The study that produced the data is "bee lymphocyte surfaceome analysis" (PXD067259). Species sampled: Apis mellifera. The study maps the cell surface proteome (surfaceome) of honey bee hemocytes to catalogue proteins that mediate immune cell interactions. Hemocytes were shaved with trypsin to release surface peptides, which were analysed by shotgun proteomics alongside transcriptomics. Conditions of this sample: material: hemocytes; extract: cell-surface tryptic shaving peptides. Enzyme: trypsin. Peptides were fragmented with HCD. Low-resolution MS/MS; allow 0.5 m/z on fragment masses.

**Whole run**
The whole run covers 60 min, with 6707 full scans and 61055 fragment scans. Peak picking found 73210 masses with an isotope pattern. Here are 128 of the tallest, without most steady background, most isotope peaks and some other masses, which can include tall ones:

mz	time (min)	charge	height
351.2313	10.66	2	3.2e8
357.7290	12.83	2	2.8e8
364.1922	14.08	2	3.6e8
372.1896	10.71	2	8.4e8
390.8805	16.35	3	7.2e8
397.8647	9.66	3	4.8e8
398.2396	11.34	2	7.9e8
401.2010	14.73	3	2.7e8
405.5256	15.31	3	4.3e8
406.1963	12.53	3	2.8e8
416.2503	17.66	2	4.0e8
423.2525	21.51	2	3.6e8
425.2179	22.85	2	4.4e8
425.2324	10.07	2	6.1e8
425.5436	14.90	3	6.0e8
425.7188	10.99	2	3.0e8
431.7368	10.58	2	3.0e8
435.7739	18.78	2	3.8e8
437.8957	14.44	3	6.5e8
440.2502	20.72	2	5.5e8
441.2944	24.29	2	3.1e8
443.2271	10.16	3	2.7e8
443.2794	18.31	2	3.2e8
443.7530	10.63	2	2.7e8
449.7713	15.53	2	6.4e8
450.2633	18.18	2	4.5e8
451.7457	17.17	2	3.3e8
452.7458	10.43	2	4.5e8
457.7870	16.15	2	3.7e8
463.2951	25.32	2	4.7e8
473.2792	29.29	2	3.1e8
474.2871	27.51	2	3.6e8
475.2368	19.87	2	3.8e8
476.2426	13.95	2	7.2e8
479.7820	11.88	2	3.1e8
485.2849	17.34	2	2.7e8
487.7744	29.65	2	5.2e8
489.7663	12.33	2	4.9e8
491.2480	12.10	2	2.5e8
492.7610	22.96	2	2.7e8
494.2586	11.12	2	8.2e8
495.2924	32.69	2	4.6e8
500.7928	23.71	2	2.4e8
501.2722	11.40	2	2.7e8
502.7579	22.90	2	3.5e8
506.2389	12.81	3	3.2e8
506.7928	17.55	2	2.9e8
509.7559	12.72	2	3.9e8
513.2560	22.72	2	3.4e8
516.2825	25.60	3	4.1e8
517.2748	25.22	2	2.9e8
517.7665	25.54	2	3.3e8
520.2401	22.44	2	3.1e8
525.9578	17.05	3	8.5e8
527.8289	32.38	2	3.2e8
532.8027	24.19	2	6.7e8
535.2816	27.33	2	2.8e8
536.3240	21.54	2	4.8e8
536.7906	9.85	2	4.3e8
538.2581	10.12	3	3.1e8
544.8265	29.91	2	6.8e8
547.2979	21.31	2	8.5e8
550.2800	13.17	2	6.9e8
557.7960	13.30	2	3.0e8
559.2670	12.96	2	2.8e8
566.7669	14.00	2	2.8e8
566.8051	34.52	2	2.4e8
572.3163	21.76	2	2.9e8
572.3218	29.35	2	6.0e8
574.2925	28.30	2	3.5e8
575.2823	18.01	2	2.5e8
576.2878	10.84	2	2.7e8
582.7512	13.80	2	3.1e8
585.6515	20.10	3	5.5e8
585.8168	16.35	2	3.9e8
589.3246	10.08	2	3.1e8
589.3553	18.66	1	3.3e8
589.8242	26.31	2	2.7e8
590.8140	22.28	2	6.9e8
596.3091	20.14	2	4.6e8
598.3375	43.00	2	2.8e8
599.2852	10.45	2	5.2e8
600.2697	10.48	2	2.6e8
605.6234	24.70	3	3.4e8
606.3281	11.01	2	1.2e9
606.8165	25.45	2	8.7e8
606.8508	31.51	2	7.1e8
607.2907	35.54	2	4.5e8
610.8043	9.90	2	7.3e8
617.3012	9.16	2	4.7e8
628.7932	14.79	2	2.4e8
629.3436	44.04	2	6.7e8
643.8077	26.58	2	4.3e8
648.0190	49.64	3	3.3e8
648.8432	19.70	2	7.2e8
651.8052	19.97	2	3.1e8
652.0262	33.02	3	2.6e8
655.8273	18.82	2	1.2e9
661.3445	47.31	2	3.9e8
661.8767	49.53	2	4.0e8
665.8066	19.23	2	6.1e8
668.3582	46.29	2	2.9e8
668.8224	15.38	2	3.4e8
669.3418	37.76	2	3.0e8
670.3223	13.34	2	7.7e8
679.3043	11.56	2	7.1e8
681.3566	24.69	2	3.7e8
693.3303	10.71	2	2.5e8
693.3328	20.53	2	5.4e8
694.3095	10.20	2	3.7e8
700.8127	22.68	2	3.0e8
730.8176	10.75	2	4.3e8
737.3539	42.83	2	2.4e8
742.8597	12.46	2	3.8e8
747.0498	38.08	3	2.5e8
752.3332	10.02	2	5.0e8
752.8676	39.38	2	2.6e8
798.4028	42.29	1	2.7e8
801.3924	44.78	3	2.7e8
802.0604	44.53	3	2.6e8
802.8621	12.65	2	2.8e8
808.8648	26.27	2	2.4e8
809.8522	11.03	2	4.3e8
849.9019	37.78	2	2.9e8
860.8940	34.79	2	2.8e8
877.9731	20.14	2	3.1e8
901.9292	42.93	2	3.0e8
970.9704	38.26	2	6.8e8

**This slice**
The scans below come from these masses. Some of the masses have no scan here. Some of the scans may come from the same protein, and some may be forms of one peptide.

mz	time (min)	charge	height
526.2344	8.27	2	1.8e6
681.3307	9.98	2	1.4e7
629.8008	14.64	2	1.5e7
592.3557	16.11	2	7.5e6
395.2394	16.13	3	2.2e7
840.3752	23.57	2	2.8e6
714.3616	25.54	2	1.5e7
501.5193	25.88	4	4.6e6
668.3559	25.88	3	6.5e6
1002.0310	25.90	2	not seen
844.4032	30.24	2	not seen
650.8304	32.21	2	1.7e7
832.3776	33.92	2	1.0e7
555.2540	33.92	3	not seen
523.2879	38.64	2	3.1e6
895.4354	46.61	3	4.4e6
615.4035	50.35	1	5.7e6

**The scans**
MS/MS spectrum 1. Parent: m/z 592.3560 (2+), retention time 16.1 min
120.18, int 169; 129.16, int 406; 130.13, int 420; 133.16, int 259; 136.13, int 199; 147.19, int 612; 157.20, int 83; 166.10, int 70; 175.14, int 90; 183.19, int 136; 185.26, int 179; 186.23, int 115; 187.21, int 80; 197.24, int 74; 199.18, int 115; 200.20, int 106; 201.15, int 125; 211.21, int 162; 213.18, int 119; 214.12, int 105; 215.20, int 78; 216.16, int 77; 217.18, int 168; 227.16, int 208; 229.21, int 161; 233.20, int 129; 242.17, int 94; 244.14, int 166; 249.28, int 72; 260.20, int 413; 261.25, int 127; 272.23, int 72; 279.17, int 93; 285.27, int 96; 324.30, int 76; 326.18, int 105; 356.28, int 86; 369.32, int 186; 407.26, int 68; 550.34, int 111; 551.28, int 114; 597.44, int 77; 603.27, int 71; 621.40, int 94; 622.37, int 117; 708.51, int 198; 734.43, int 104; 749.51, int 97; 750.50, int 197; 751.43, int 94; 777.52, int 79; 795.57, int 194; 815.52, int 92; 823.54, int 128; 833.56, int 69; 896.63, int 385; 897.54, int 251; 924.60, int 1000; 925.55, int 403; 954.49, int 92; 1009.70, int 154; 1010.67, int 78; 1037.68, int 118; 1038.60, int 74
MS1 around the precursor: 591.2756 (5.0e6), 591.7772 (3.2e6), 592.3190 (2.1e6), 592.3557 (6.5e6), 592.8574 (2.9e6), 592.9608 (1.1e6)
Likeliest peptide: IVRPLESEIK (99%)
Peak identities:
147.19,y1
260.20,y2
815.52,y7
213.18,b2
369.32,b3
708.51,b6
795.57,b7
924.60,b8
1037.68,b9
129.16,y1-H2O
130.13,y1-NH3
242.17,y2-H2O
777.52,b7-H2O
185.26,a2
896.63,a8
1009.70,a9
925.55,b8 iso1
1038.60,b9 iso1

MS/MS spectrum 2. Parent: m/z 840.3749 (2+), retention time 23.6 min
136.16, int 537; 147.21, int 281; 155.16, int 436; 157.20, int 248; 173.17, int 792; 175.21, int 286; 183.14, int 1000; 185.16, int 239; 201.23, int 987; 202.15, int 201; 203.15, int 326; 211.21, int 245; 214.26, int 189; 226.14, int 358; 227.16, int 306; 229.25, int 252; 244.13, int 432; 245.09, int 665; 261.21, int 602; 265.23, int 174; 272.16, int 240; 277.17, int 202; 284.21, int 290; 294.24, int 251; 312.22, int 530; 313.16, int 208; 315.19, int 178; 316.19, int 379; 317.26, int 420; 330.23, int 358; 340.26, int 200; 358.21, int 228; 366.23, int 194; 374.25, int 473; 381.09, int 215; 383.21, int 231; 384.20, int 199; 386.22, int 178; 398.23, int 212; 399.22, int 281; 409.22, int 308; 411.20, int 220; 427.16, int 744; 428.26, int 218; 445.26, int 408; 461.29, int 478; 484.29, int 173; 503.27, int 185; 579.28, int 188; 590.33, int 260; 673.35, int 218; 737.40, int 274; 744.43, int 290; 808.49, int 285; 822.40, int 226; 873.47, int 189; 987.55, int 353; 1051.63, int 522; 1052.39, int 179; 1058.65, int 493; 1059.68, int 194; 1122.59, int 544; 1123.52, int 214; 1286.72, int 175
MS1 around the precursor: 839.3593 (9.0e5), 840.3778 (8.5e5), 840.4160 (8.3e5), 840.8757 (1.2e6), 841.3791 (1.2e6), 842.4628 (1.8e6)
Likeliest peptide: EAEDLANEAM(ox)ESLNK (99%)
Peak identities:
147.21,y1
261.21,y2
374.25,y3
461.29,y4
590.33,y5
737.40,y6
808.49,y7
1051.63,y9
1122.59,y10
201.23,b2
330.23,b3
445.26,b4
183.14,b2-H2O
312.22,b3-H2O
427.16,b4-H2O
173.17,a2
428.26,b4-H2O iso1
1123.52,y10 iso1

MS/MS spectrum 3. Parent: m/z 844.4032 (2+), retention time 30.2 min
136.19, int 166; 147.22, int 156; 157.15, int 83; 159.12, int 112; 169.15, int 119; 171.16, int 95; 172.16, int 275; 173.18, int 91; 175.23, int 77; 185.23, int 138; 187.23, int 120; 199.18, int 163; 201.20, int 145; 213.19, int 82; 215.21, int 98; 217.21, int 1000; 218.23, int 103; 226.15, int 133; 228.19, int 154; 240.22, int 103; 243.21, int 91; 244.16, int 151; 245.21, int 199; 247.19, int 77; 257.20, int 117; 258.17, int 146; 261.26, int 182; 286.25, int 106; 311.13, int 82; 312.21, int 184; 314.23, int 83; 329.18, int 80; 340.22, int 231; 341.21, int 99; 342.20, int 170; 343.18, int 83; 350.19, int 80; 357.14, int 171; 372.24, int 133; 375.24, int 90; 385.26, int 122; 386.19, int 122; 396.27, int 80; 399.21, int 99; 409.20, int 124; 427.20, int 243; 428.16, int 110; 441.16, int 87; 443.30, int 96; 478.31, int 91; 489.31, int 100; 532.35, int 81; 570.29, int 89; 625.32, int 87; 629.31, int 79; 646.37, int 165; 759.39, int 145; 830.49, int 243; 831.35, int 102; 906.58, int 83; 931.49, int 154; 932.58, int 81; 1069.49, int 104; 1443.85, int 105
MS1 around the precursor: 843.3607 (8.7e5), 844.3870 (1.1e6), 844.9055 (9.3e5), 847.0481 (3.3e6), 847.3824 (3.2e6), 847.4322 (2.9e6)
Likeliest peptide: MISTGEYFLNEQQK (99%)
Peak identities:
147.22,y1
532.35,y4
646.37,y5
759.39,y6
906.58,y7
1069.49,y8
1443.85,y12
245.21,b2
257.20,y2-H2O
258.17,y2-NH3
385.26,y3-H2O
386.19,y3-NH3
629.31,y5-NH3
314.23,b3-H2O
217.21,a2
136.19,imm(Y)

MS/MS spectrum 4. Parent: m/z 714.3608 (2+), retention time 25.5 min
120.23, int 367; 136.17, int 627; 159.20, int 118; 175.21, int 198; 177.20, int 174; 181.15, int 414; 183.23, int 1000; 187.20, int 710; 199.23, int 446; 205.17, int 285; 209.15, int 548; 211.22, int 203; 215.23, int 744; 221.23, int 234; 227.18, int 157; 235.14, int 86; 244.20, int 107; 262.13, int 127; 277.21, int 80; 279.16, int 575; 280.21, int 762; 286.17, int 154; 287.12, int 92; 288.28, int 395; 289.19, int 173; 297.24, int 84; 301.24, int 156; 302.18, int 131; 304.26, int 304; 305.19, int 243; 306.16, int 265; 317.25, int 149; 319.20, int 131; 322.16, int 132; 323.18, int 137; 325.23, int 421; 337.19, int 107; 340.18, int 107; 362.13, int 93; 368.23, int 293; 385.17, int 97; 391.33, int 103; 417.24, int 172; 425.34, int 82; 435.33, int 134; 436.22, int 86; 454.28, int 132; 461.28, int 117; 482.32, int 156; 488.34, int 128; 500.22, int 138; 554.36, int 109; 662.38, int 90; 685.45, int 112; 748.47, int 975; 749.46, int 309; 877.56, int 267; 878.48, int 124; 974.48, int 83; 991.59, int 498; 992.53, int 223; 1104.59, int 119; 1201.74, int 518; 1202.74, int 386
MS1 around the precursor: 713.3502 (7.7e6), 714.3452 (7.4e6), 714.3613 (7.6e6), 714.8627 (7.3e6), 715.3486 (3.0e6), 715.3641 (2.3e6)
Likeliest peptide: EPPINEPYAEIR (99%)
Peak identities:
175.21,y1
288.28,y2
417.24,y3
488.34,y4
748.47,y6
877.56,y7
991.59,y8
1104.59,y9
1201.74,y10
227.18,b2
209.15,b2-H2O
306.16,b3-H2O
662.38,b6-H2O
199.23,a2
136.17,imm(Y)
749.46,y6 iso1
878.48,y7 iso1
992.53,y8 iso1
1202.74,y10 iso1

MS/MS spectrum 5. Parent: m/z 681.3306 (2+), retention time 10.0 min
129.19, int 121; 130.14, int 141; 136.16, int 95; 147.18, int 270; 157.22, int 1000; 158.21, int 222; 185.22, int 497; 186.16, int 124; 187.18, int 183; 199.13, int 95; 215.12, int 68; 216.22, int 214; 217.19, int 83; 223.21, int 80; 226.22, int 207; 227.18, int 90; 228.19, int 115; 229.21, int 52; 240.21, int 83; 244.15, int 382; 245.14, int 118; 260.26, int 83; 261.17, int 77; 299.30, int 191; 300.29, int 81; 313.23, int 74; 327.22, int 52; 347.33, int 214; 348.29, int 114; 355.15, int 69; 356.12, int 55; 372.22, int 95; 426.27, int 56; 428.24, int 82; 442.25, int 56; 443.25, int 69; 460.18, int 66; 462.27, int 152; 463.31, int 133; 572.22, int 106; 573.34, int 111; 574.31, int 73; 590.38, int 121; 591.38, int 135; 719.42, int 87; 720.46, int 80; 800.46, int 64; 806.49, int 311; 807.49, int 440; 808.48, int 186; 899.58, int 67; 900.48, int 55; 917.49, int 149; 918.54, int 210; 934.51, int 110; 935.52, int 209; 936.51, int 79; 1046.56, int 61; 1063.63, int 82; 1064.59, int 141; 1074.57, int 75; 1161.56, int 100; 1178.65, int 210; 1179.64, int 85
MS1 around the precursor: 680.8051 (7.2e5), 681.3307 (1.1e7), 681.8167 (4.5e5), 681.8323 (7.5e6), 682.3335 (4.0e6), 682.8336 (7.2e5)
Likeliest peptide: ALNEQSEQDSIK (99%)
Peak identities:
147.18,y1
260.26,y2
347.33,y3
462.27,y4
590.38,y5
719.42,y6
806.49,y7
934.51,y8
1063.63,y9
185.22,b2
299.30,b3
428.24,b4
900.48,b8
129.19,y1-H2O
130.14,y1-NH3
573.34,y5-NH3
917.49,y8-NH3
1046.56,y9-NH3
157.22,a2
1074.57,a10

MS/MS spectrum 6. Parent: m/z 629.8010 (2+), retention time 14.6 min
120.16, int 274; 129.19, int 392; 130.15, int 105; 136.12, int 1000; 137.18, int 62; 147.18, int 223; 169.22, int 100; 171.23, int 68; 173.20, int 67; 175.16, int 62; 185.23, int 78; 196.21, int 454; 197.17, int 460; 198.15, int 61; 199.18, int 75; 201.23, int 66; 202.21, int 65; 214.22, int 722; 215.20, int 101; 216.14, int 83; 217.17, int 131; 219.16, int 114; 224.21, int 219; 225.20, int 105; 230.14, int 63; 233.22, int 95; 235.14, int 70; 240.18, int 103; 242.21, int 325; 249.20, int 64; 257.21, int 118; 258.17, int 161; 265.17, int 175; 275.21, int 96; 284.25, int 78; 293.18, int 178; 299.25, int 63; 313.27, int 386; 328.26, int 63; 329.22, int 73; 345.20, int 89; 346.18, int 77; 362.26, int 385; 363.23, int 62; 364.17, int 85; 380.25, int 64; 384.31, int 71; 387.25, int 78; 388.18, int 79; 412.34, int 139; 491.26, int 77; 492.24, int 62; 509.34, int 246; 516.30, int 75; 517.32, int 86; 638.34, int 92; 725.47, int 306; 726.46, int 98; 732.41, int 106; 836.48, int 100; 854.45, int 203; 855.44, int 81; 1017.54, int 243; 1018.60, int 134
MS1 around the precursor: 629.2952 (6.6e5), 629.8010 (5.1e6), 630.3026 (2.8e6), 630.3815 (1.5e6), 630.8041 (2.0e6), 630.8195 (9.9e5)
Likeliest peptide: QIYESEFSQK (99%)
Peak identities:
147.18,y1
275.21,y2
362.26,y3
509.34,y4
638.34,y5
725.47,y6
854.45,y7
1017.54,y8
242.21,b2
129.19,y1-H2O
257.21,y2-H2O
258.17,y2-NH3
345.20,y3-NH3
491.26,y4-H2O
836.48,y7-H2O
224.21,b2-H2O
387.25,b3-H2O
388.18,b3-NH3
516.30,b4-H2O
517.32,b4-NH3
732.41,b6-H2O
214.22,a2
120.16,imm(F)
136.12,imm(Y)
726.46,y6 iso1
855.44,y7 iso1
1018.60,y8 iso1

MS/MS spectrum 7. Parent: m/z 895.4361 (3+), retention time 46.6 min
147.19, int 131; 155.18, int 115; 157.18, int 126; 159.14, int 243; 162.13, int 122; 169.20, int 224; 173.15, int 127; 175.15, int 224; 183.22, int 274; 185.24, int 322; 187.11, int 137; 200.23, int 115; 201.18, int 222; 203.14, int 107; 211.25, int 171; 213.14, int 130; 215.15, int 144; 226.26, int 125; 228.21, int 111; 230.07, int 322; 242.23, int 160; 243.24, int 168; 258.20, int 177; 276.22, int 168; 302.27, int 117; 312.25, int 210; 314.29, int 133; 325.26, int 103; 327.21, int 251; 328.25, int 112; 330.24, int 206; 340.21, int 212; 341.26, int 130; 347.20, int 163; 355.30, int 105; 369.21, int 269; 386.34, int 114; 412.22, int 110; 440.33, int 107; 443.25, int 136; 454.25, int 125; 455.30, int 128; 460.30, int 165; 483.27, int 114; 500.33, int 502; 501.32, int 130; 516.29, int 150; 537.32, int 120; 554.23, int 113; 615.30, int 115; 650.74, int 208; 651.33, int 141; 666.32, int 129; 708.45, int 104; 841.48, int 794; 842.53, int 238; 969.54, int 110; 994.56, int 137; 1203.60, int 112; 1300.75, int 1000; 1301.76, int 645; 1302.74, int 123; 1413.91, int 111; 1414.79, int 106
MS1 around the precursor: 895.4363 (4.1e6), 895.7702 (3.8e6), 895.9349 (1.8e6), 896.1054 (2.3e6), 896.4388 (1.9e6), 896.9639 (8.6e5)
Likeliest peptide: TTGPVDNAWSLEIPSFKPEDNPNR (90%)
Peak identities:
175.15,y1
386.34,y3
500.33,y4
615.30,y5
841.48,y7
969.54,y8
1203.60,y10
1300.75,y11
1413.91,y12
203.14,b2
157.18,y1-H2O
369.21,y3-NH3
483.27,y4-NH3
185.24,b2-H2O
242.23,b3-H2O
159.14,imm(W)
501.32,y4 iso1
842.53,y7 iso1
1301.76,y11 iso1
1414.79,y12 iso1

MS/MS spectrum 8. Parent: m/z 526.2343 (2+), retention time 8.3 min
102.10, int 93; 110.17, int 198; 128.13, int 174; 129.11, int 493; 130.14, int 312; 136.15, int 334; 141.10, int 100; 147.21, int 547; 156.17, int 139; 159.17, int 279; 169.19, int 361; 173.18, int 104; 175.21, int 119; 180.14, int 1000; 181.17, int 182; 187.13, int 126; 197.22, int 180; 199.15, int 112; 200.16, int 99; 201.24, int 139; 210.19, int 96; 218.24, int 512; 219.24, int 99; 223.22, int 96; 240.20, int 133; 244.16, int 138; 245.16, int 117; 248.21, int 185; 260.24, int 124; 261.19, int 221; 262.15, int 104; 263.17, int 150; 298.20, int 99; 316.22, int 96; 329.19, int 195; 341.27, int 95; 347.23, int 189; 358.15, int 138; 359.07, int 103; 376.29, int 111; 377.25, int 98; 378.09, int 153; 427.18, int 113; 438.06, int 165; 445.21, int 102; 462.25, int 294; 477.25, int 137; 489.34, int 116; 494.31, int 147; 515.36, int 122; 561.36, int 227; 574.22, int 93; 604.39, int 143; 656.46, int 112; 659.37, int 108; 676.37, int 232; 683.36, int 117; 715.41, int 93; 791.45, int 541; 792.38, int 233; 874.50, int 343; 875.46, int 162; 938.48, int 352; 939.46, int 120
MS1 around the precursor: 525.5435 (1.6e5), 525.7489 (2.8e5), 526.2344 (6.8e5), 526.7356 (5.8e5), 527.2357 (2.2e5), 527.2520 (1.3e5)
Likeliest peptide: IM(ox)DDVDEAK (99%)
Peak identities:
147.21,y1
218.24,y2
347.23,y3
462.25,y4
561.36,y5
676.37,y6
791.45,y7
938.48,y8
261.19,b2
376.29,b3
129.11,y1-H2O
445.21,y4-NH3
659.37,y6-NH3
358.15,b3-H2O
792.38,y7 iso1
939.46,y8 iso1

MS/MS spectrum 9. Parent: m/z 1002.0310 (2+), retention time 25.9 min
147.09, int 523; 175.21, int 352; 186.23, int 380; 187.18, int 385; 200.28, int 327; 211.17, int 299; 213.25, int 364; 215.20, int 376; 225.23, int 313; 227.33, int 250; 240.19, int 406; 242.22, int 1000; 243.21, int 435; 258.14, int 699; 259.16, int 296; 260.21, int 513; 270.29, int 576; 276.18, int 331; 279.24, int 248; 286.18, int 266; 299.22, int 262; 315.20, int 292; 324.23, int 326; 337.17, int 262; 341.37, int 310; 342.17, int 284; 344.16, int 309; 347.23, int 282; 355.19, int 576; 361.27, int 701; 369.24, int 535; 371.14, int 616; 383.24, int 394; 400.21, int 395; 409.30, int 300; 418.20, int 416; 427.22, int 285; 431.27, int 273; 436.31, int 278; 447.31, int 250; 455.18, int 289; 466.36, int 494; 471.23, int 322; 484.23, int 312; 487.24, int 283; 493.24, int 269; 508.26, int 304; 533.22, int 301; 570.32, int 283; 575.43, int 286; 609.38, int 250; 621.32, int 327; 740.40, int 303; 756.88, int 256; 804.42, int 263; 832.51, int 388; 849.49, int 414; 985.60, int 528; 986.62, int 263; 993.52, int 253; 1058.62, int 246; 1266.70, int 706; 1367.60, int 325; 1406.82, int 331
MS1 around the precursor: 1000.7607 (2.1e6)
Likeliest peptide: LQEQVHADHLQETITLK (99%)
Peak identities:
147.09,y1
260.21,y2
361.27,y3
575.43,y5
832.51,y7
242.22,b2
371.14,b3
1058.62,b9
471.23,a4
570.32,a5

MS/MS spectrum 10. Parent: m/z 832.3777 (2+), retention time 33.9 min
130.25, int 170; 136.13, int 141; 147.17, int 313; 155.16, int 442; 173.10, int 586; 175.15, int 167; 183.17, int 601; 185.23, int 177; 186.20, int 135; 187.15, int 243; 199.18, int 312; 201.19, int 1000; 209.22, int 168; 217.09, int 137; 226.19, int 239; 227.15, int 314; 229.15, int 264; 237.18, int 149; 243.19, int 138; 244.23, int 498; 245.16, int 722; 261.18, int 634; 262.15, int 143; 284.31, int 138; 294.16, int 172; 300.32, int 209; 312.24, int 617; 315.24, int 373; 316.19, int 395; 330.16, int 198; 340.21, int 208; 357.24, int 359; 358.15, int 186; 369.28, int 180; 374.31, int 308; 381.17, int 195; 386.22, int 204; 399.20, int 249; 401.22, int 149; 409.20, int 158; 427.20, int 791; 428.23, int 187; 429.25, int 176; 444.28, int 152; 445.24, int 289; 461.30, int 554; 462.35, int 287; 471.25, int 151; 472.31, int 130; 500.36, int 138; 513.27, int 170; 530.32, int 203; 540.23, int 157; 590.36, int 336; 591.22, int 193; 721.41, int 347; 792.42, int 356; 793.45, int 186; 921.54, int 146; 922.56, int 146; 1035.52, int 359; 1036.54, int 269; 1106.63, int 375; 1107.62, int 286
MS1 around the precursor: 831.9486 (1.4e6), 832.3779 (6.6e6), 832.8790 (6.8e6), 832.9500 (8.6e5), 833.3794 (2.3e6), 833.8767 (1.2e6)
Against scan 2, this peptide measures about 15.99 Da lighter. Recurring here: scan 2's b2, b3, b4, y1, y2, y3, y4 and y5. Shifted by that mass: that scan's y6 to 721.41, y7 to 792.42, y9 to 1035.52, y10 to 1106.63.
Likeliest peptide: EAEDLANEAMESLNK (99%)
Peak identities:
147.17,y1
261.18,y2
374.31,y3
461.30,y4
590.36,y5
721.41,y6
792.42,y7
921.54,y8
1035.52,y9
1106.63,y10
201.19,b2
330.16,b3
445.24,b4
243.19,y2-H2O
244.23,y2-NH3
444.28,y4-NH3
183.17,b2-H2O
312.24,b3-H2O
427.20,b4-H2O
540.23,b5-H2O
173.10,a2
530.32,a5
428.23,b4-H2O iso1
793.45,y7 iso1
1036.54,y9 iso1
1107.62,y10 iso1

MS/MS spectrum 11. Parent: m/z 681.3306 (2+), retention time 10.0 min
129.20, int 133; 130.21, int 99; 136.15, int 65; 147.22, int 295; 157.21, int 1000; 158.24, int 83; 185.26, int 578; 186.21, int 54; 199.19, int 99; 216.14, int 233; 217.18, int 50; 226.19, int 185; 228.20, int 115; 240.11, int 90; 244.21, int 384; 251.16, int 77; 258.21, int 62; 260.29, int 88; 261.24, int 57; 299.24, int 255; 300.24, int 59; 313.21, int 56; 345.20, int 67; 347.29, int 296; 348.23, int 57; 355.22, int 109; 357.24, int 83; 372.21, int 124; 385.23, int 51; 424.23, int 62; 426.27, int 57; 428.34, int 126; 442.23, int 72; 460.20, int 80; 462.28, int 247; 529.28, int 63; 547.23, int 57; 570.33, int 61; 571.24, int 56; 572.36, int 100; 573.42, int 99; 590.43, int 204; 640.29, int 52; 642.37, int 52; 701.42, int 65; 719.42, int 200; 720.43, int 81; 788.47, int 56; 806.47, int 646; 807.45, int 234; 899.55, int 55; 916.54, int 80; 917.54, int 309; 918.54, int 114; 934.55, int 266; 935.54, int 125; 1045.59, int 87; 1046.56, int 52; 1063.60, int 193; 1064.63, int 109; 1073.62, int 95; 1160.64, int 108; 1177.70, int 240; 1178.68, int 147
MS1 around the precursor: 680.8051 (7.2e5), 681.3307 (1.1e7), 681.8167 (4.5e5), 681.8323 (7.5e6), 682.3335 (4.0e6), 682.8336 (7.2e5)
The same precursor as scan 5 and at about the same time. Recurring here: scan 5's y2, y3, y4, y5, y6, y7, y8 and y9.
Likeliest peptide: ALNEQSEQDSIK (99%)
Peak identities:
147.22,y1
260.29,y2
347.29,y3
462.28,y4
590.43,y5
719.42,y6
806.47,y7
934.55,y8
1063.60,y9
1177.70,y10
185.26,b2
299.24,b3
428.34,b4
129.20,y1-H2O
572.36,y5-H2O
701.42,y6-H2O
788.47,y7-H2O
916.54,y8-H2O
917.54,y8-NH3
1045.59,y9-H2O
1160.64,y10-NH3
157.21,a2
720.43,y6 iso1
807.45,y7 iso1
918.54,y8-NH3 iso1
935.54,y8 iso1
1064.63,y9 iso1
1178.68,y10 iso1

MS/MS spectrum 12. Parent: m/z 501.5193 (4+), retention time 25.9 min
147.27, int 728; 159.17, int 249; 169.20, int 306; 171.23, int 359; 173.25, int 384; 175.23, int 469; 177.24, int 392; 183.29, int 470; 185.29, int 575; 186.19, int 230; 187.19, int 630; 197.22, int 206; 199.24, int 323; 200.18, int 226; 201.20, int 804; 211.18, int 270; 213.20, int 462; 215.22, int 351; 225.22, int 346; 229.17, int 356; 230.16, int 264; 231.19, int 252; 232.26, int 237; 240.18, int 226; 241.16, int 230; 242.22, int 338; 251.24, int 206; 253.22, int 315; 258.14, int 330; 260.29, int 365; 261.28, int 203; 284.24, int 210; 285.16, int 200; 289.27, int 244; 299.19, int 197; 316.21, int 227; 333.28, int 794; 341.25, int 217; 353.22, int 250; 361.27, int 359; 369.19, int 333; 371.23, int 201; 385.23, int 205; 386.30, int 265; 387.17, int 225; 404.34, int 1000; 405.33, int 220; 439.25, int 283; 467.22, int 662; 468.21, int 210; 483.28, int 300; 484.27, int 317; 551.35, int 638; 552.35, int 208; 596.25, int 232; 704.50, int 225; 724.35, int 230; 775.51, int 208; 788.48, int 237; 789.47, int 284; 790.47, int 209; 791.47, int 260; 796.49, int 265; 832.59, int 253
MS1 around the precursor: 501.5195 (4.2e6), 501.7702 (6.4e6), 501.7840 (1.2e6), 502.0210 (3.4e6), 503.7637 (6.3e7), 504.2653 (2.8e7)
Same neutral mass as scan 9, at another charge and at about the same time. Shared peaks include scan 9's b2, b3, y1, y2, y3 and y7.
Likeliest peptide: LQEQVHADHLQETITLK (90%)
Peak identities:
147.27,y1
260.29,y2
361.27,y3
704.50,y6
832.59,y7
242.22,b2
371.23,b3
788.48,b7-H2O
789.47,b7-NH3

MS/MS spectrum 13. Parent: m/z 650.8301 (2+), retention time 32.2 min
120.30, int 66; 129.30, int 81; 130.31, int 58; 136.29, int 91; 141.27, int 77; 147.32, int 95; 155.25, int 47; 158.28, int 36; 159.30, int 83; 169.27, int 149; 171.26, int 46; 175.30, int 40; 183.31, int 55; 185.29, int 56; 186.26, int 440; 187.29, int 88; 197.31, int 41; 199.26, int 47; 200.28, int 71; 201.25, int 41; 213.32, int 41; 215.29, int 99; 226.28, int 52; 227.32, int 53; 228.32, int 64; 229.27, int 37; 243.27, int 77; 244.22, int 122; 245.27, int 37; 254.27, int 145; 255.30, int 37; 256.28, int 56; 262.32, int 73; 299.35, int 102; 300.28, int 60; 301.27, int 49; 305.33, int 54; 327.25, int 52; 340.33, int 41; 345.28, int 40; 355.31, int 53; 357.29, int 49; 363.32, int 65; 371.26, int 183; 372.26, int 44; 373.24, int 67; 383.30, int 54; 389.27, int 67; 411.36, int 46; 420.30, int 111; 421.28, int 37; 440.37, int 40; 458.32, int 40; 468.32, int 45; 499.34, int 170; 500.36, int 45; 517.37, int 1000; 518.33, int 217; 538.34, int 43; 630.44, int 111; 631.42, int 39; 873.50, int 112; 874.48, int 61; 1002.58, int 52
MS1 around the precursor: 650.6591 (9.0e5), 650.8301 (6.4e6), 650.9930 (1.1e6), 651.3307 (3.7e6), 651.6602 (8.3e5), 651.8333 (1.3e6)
Likeliest peptide: ANLEGWIPGTDK (99%)
Peak identities:
147.32,y1
262.32,y2
363.32,y3
420.30,y4
517.37,y5
630.44,y6
873.50,y8
1002.58,y9
186.26,b2
299.35,b3
129.30,y1-H2O
244.22,y2-H2O
345.28,y3-H2O
499.34,y5-H2O
169.27,b2-NH3
411.36,b4-NH3
468.32,b5-NH3
158.28,a2
159.30,imm(W)
421.28,y4 iso1
518.33,y5 iso1
631.42,y6 iso1
874.48,y8 iso1

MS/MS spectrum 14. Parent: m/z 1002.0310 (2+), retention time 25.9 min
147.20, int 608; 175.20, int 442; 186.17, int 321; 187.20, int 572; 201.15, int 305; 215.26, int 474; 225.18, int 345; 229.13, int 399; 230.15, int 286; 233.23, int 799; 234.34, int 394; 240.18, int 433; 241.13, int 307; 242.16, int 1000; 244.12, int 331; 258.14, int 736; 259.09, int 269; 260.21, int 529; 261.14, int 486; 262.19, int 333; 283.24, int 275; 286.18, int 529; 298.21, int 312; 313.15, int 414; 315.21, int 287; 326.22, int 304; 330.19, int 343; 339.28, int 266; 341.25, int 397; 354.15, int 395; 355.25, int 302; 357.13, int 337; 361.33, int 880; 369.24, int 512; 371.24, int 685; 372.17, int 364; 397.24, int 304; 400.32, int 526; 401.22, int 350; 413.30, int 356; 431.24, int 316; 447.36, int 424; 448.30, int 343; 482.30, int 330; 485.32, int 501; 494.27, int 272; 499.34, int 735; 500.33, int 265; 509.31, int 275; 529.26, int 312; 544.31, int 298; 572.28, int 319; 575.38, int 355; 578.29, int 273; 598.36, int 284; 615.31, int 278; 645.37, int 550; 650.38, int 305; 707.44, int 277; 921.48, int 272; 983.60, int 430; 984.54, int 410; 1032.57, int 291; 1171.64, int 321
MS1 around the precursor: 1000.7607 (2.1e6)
The same precursor as scan 9 and at about the same time. Recurring here: that scan's b2, b3, y1, y2, y3 and y5.
Likeliest peptide: LQEQVHADHLQETITLK (99%)
Peak identities:
147.20,y1
260.21,y2
361.33,y3
575.38,y5
242.16,b2
371.24,b3
499.34,b4
598.36,b5
921.48,b8
1171.64,b10
225.18,b2-NH3
482.30,b4-NH3
707.44,a6
500.33,b4 iso1

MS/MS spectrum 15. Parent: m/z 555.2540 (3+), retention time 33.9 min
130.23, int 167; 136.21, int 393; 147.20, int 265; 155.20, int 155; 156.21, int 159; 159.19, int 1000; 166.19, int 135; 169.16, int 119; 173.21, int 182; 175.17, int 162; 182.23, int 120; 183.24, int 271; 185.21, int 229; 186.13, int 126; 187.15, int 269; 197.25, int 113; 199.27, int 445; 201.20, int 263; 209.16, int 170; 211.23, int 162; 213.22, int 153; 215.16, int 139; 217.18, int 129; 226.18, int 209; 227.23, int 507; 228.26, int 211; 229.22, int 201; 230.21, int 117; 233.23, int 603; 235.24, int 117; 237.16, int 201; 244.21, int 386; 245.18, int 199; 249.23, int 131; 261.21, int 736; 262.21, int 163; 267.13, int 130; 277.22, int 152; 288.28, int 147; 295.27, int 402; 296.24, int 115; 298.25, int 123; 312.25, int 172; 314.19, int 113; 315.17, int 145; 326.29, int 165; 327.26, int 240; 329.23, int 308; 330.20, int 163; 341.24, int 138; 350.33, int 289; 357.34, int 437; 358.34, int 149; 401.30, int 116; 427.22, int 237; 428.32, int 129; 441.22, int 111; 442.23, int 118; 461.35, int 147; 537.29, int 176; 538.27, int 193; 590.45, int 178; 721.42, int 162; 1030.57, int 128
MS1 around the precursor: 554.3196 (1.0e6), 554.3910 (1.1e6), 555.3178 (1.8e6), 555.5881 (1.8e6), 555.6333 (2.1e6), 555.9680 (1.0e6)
Same neutral mass as scan 10, in a different charge state and at about the same time. Shared peaks include that scan's b2, y1, y2, y5 and y6.
Likeliest peptide: EAEDLANEAMESLNK (99%)
Peak identities:
147.20,y1
261.21,y2
590.45,y5
721.42,y6
201.20,b2
244.21,y2-NH3
183.24,b2-H2O
312.25,b3-H2O
427.22,b4-H2O
173.21,a2
461.35,y4 or y8 2+

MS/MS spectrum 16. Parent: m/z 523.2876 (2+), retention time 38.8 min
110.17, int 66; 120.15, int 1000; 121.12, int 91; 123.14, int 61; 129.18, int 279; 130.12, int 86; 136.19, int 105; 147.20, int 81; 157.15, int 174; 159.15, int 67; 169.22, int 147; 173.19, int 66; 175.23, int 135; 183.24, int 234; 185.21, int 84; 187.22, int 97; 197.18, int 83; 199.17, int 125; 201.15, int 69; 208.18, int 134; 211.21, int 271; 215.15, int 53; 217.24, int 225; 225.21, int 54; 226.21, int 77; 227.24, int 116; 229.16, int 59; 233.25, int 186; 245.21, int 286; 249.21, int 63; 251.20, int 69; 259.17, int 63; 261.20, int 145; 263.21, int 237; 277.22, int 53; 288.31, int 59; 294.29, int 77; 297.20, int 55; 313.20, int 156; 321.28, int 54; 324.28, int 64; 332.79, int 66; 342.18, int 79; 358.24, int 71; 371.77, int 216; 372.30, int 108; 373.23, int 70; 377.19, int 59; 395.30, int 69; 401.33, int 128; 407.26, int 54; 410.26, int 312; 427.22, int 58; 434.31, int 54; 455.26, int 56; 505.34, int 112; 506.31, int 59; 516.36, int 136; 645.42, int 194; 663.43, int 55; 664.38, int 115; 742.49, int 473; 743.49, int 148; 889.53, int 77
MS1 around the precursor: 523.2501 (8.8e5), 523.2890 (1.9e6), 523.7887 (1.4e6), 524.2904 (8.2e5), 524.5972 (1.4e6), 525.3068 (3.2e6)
Likeliest peptide: GVFPEDILR (99%)
Peak identities:
175.23,y1
288.31,y2
401.33,y3
516.36,y4
645.42,y5
742.49,y6
371.77,y6 2+
889.53,y7
157.15,b2
129.18,a2
120.15,imm(F)
743.49,y6 iso1

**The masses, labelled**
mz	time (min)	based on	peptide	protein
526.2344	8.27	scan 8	IM(ox)DDVDEAK	MICOS complex subunit MIC60 (A0A7M7LQI1)
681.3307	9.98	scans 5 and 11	ALNEQSEQDSIK	MICOS complex subunit MIC60 (A0A7M7LQI1)
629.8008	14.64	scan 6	QIYESEFSQK	MICOS complex subunit MIC60 (A0A7M7LQI1)
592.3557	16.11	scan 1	IVRPLESEIK	MICOS complex subunit MIC60 (A0A7M7LQI1)
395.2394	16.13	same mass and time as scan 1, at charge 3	IVRPLESEIK	MICOS complex subunit MIC60 (A0A7M7LQI1)
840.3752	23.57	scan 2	EAEDLANEAM(ox)ESLNK	MICOS complex subunit MIC60 (A0A7M7LQI1)
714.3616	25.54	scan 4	EPPINEPYAEIR	MICOS complex subunit MIC60 (A0A7M7LQI1)
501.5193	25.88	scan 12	LQEQVHADHLQETITLK	MICOS complex subunit MIC60 (A0A7M7LQI1)
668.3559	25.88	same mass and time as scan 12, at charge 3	LQEQVHADHLQETITLK	MICOS complex subunit MIC60 (A0A7M7LQI1)
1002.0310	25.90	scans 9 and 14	LQEQVHADHLQETITLK	MICOS complex subunit MIC60 (A0A7M7LQI1)
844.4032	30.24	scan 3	MISTGEYFLNEQQK	KRR1 small subunit processome component (A0A7M7GPY2)
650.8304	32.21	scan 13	ANLEGWIPGTDK	MICOS complex subunit MIC60 (A0A7M7LQI1)
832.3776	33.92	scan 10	EAEDLANEAMESLNK	MICOS complex subunit MIC60 (A0A7M7LQI1)
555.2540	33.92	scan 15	EAEDLANEAMESLNK	MICOS complex subunit MIC60 (A0A7M7LQI1)
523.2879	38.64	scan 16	GVFPEDILR	MICOS complex subunit MIC60 (A0A7M7LQI1)
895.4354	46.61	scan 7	TTGPVDNAWSLEIPSFKPEDNPNR	KRR1 small subunit processome component (A0A7M7GPY2)
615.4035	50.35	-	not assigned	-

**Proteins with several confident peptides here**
- Scans 1, 2, 4, 5, 6, 8, 9, 10, 11, 12, 13, 14, 15 and 16: 9 peptides of MICOS complex subunit MIC60 (408548, A0A7M7LQI1). These scans cover residues 105-116, 183-194, 290-304, 331-339, 449-458, 476-492, 503-514, 572-581 and 609-617 of its 854 residues.
- Scans 3 and 7: 2 peptides of KRR1 small subunit processome component (102654312, A0A7M7GPY2). These scans cover residues 12-35 and 263-276 of its 340 residues.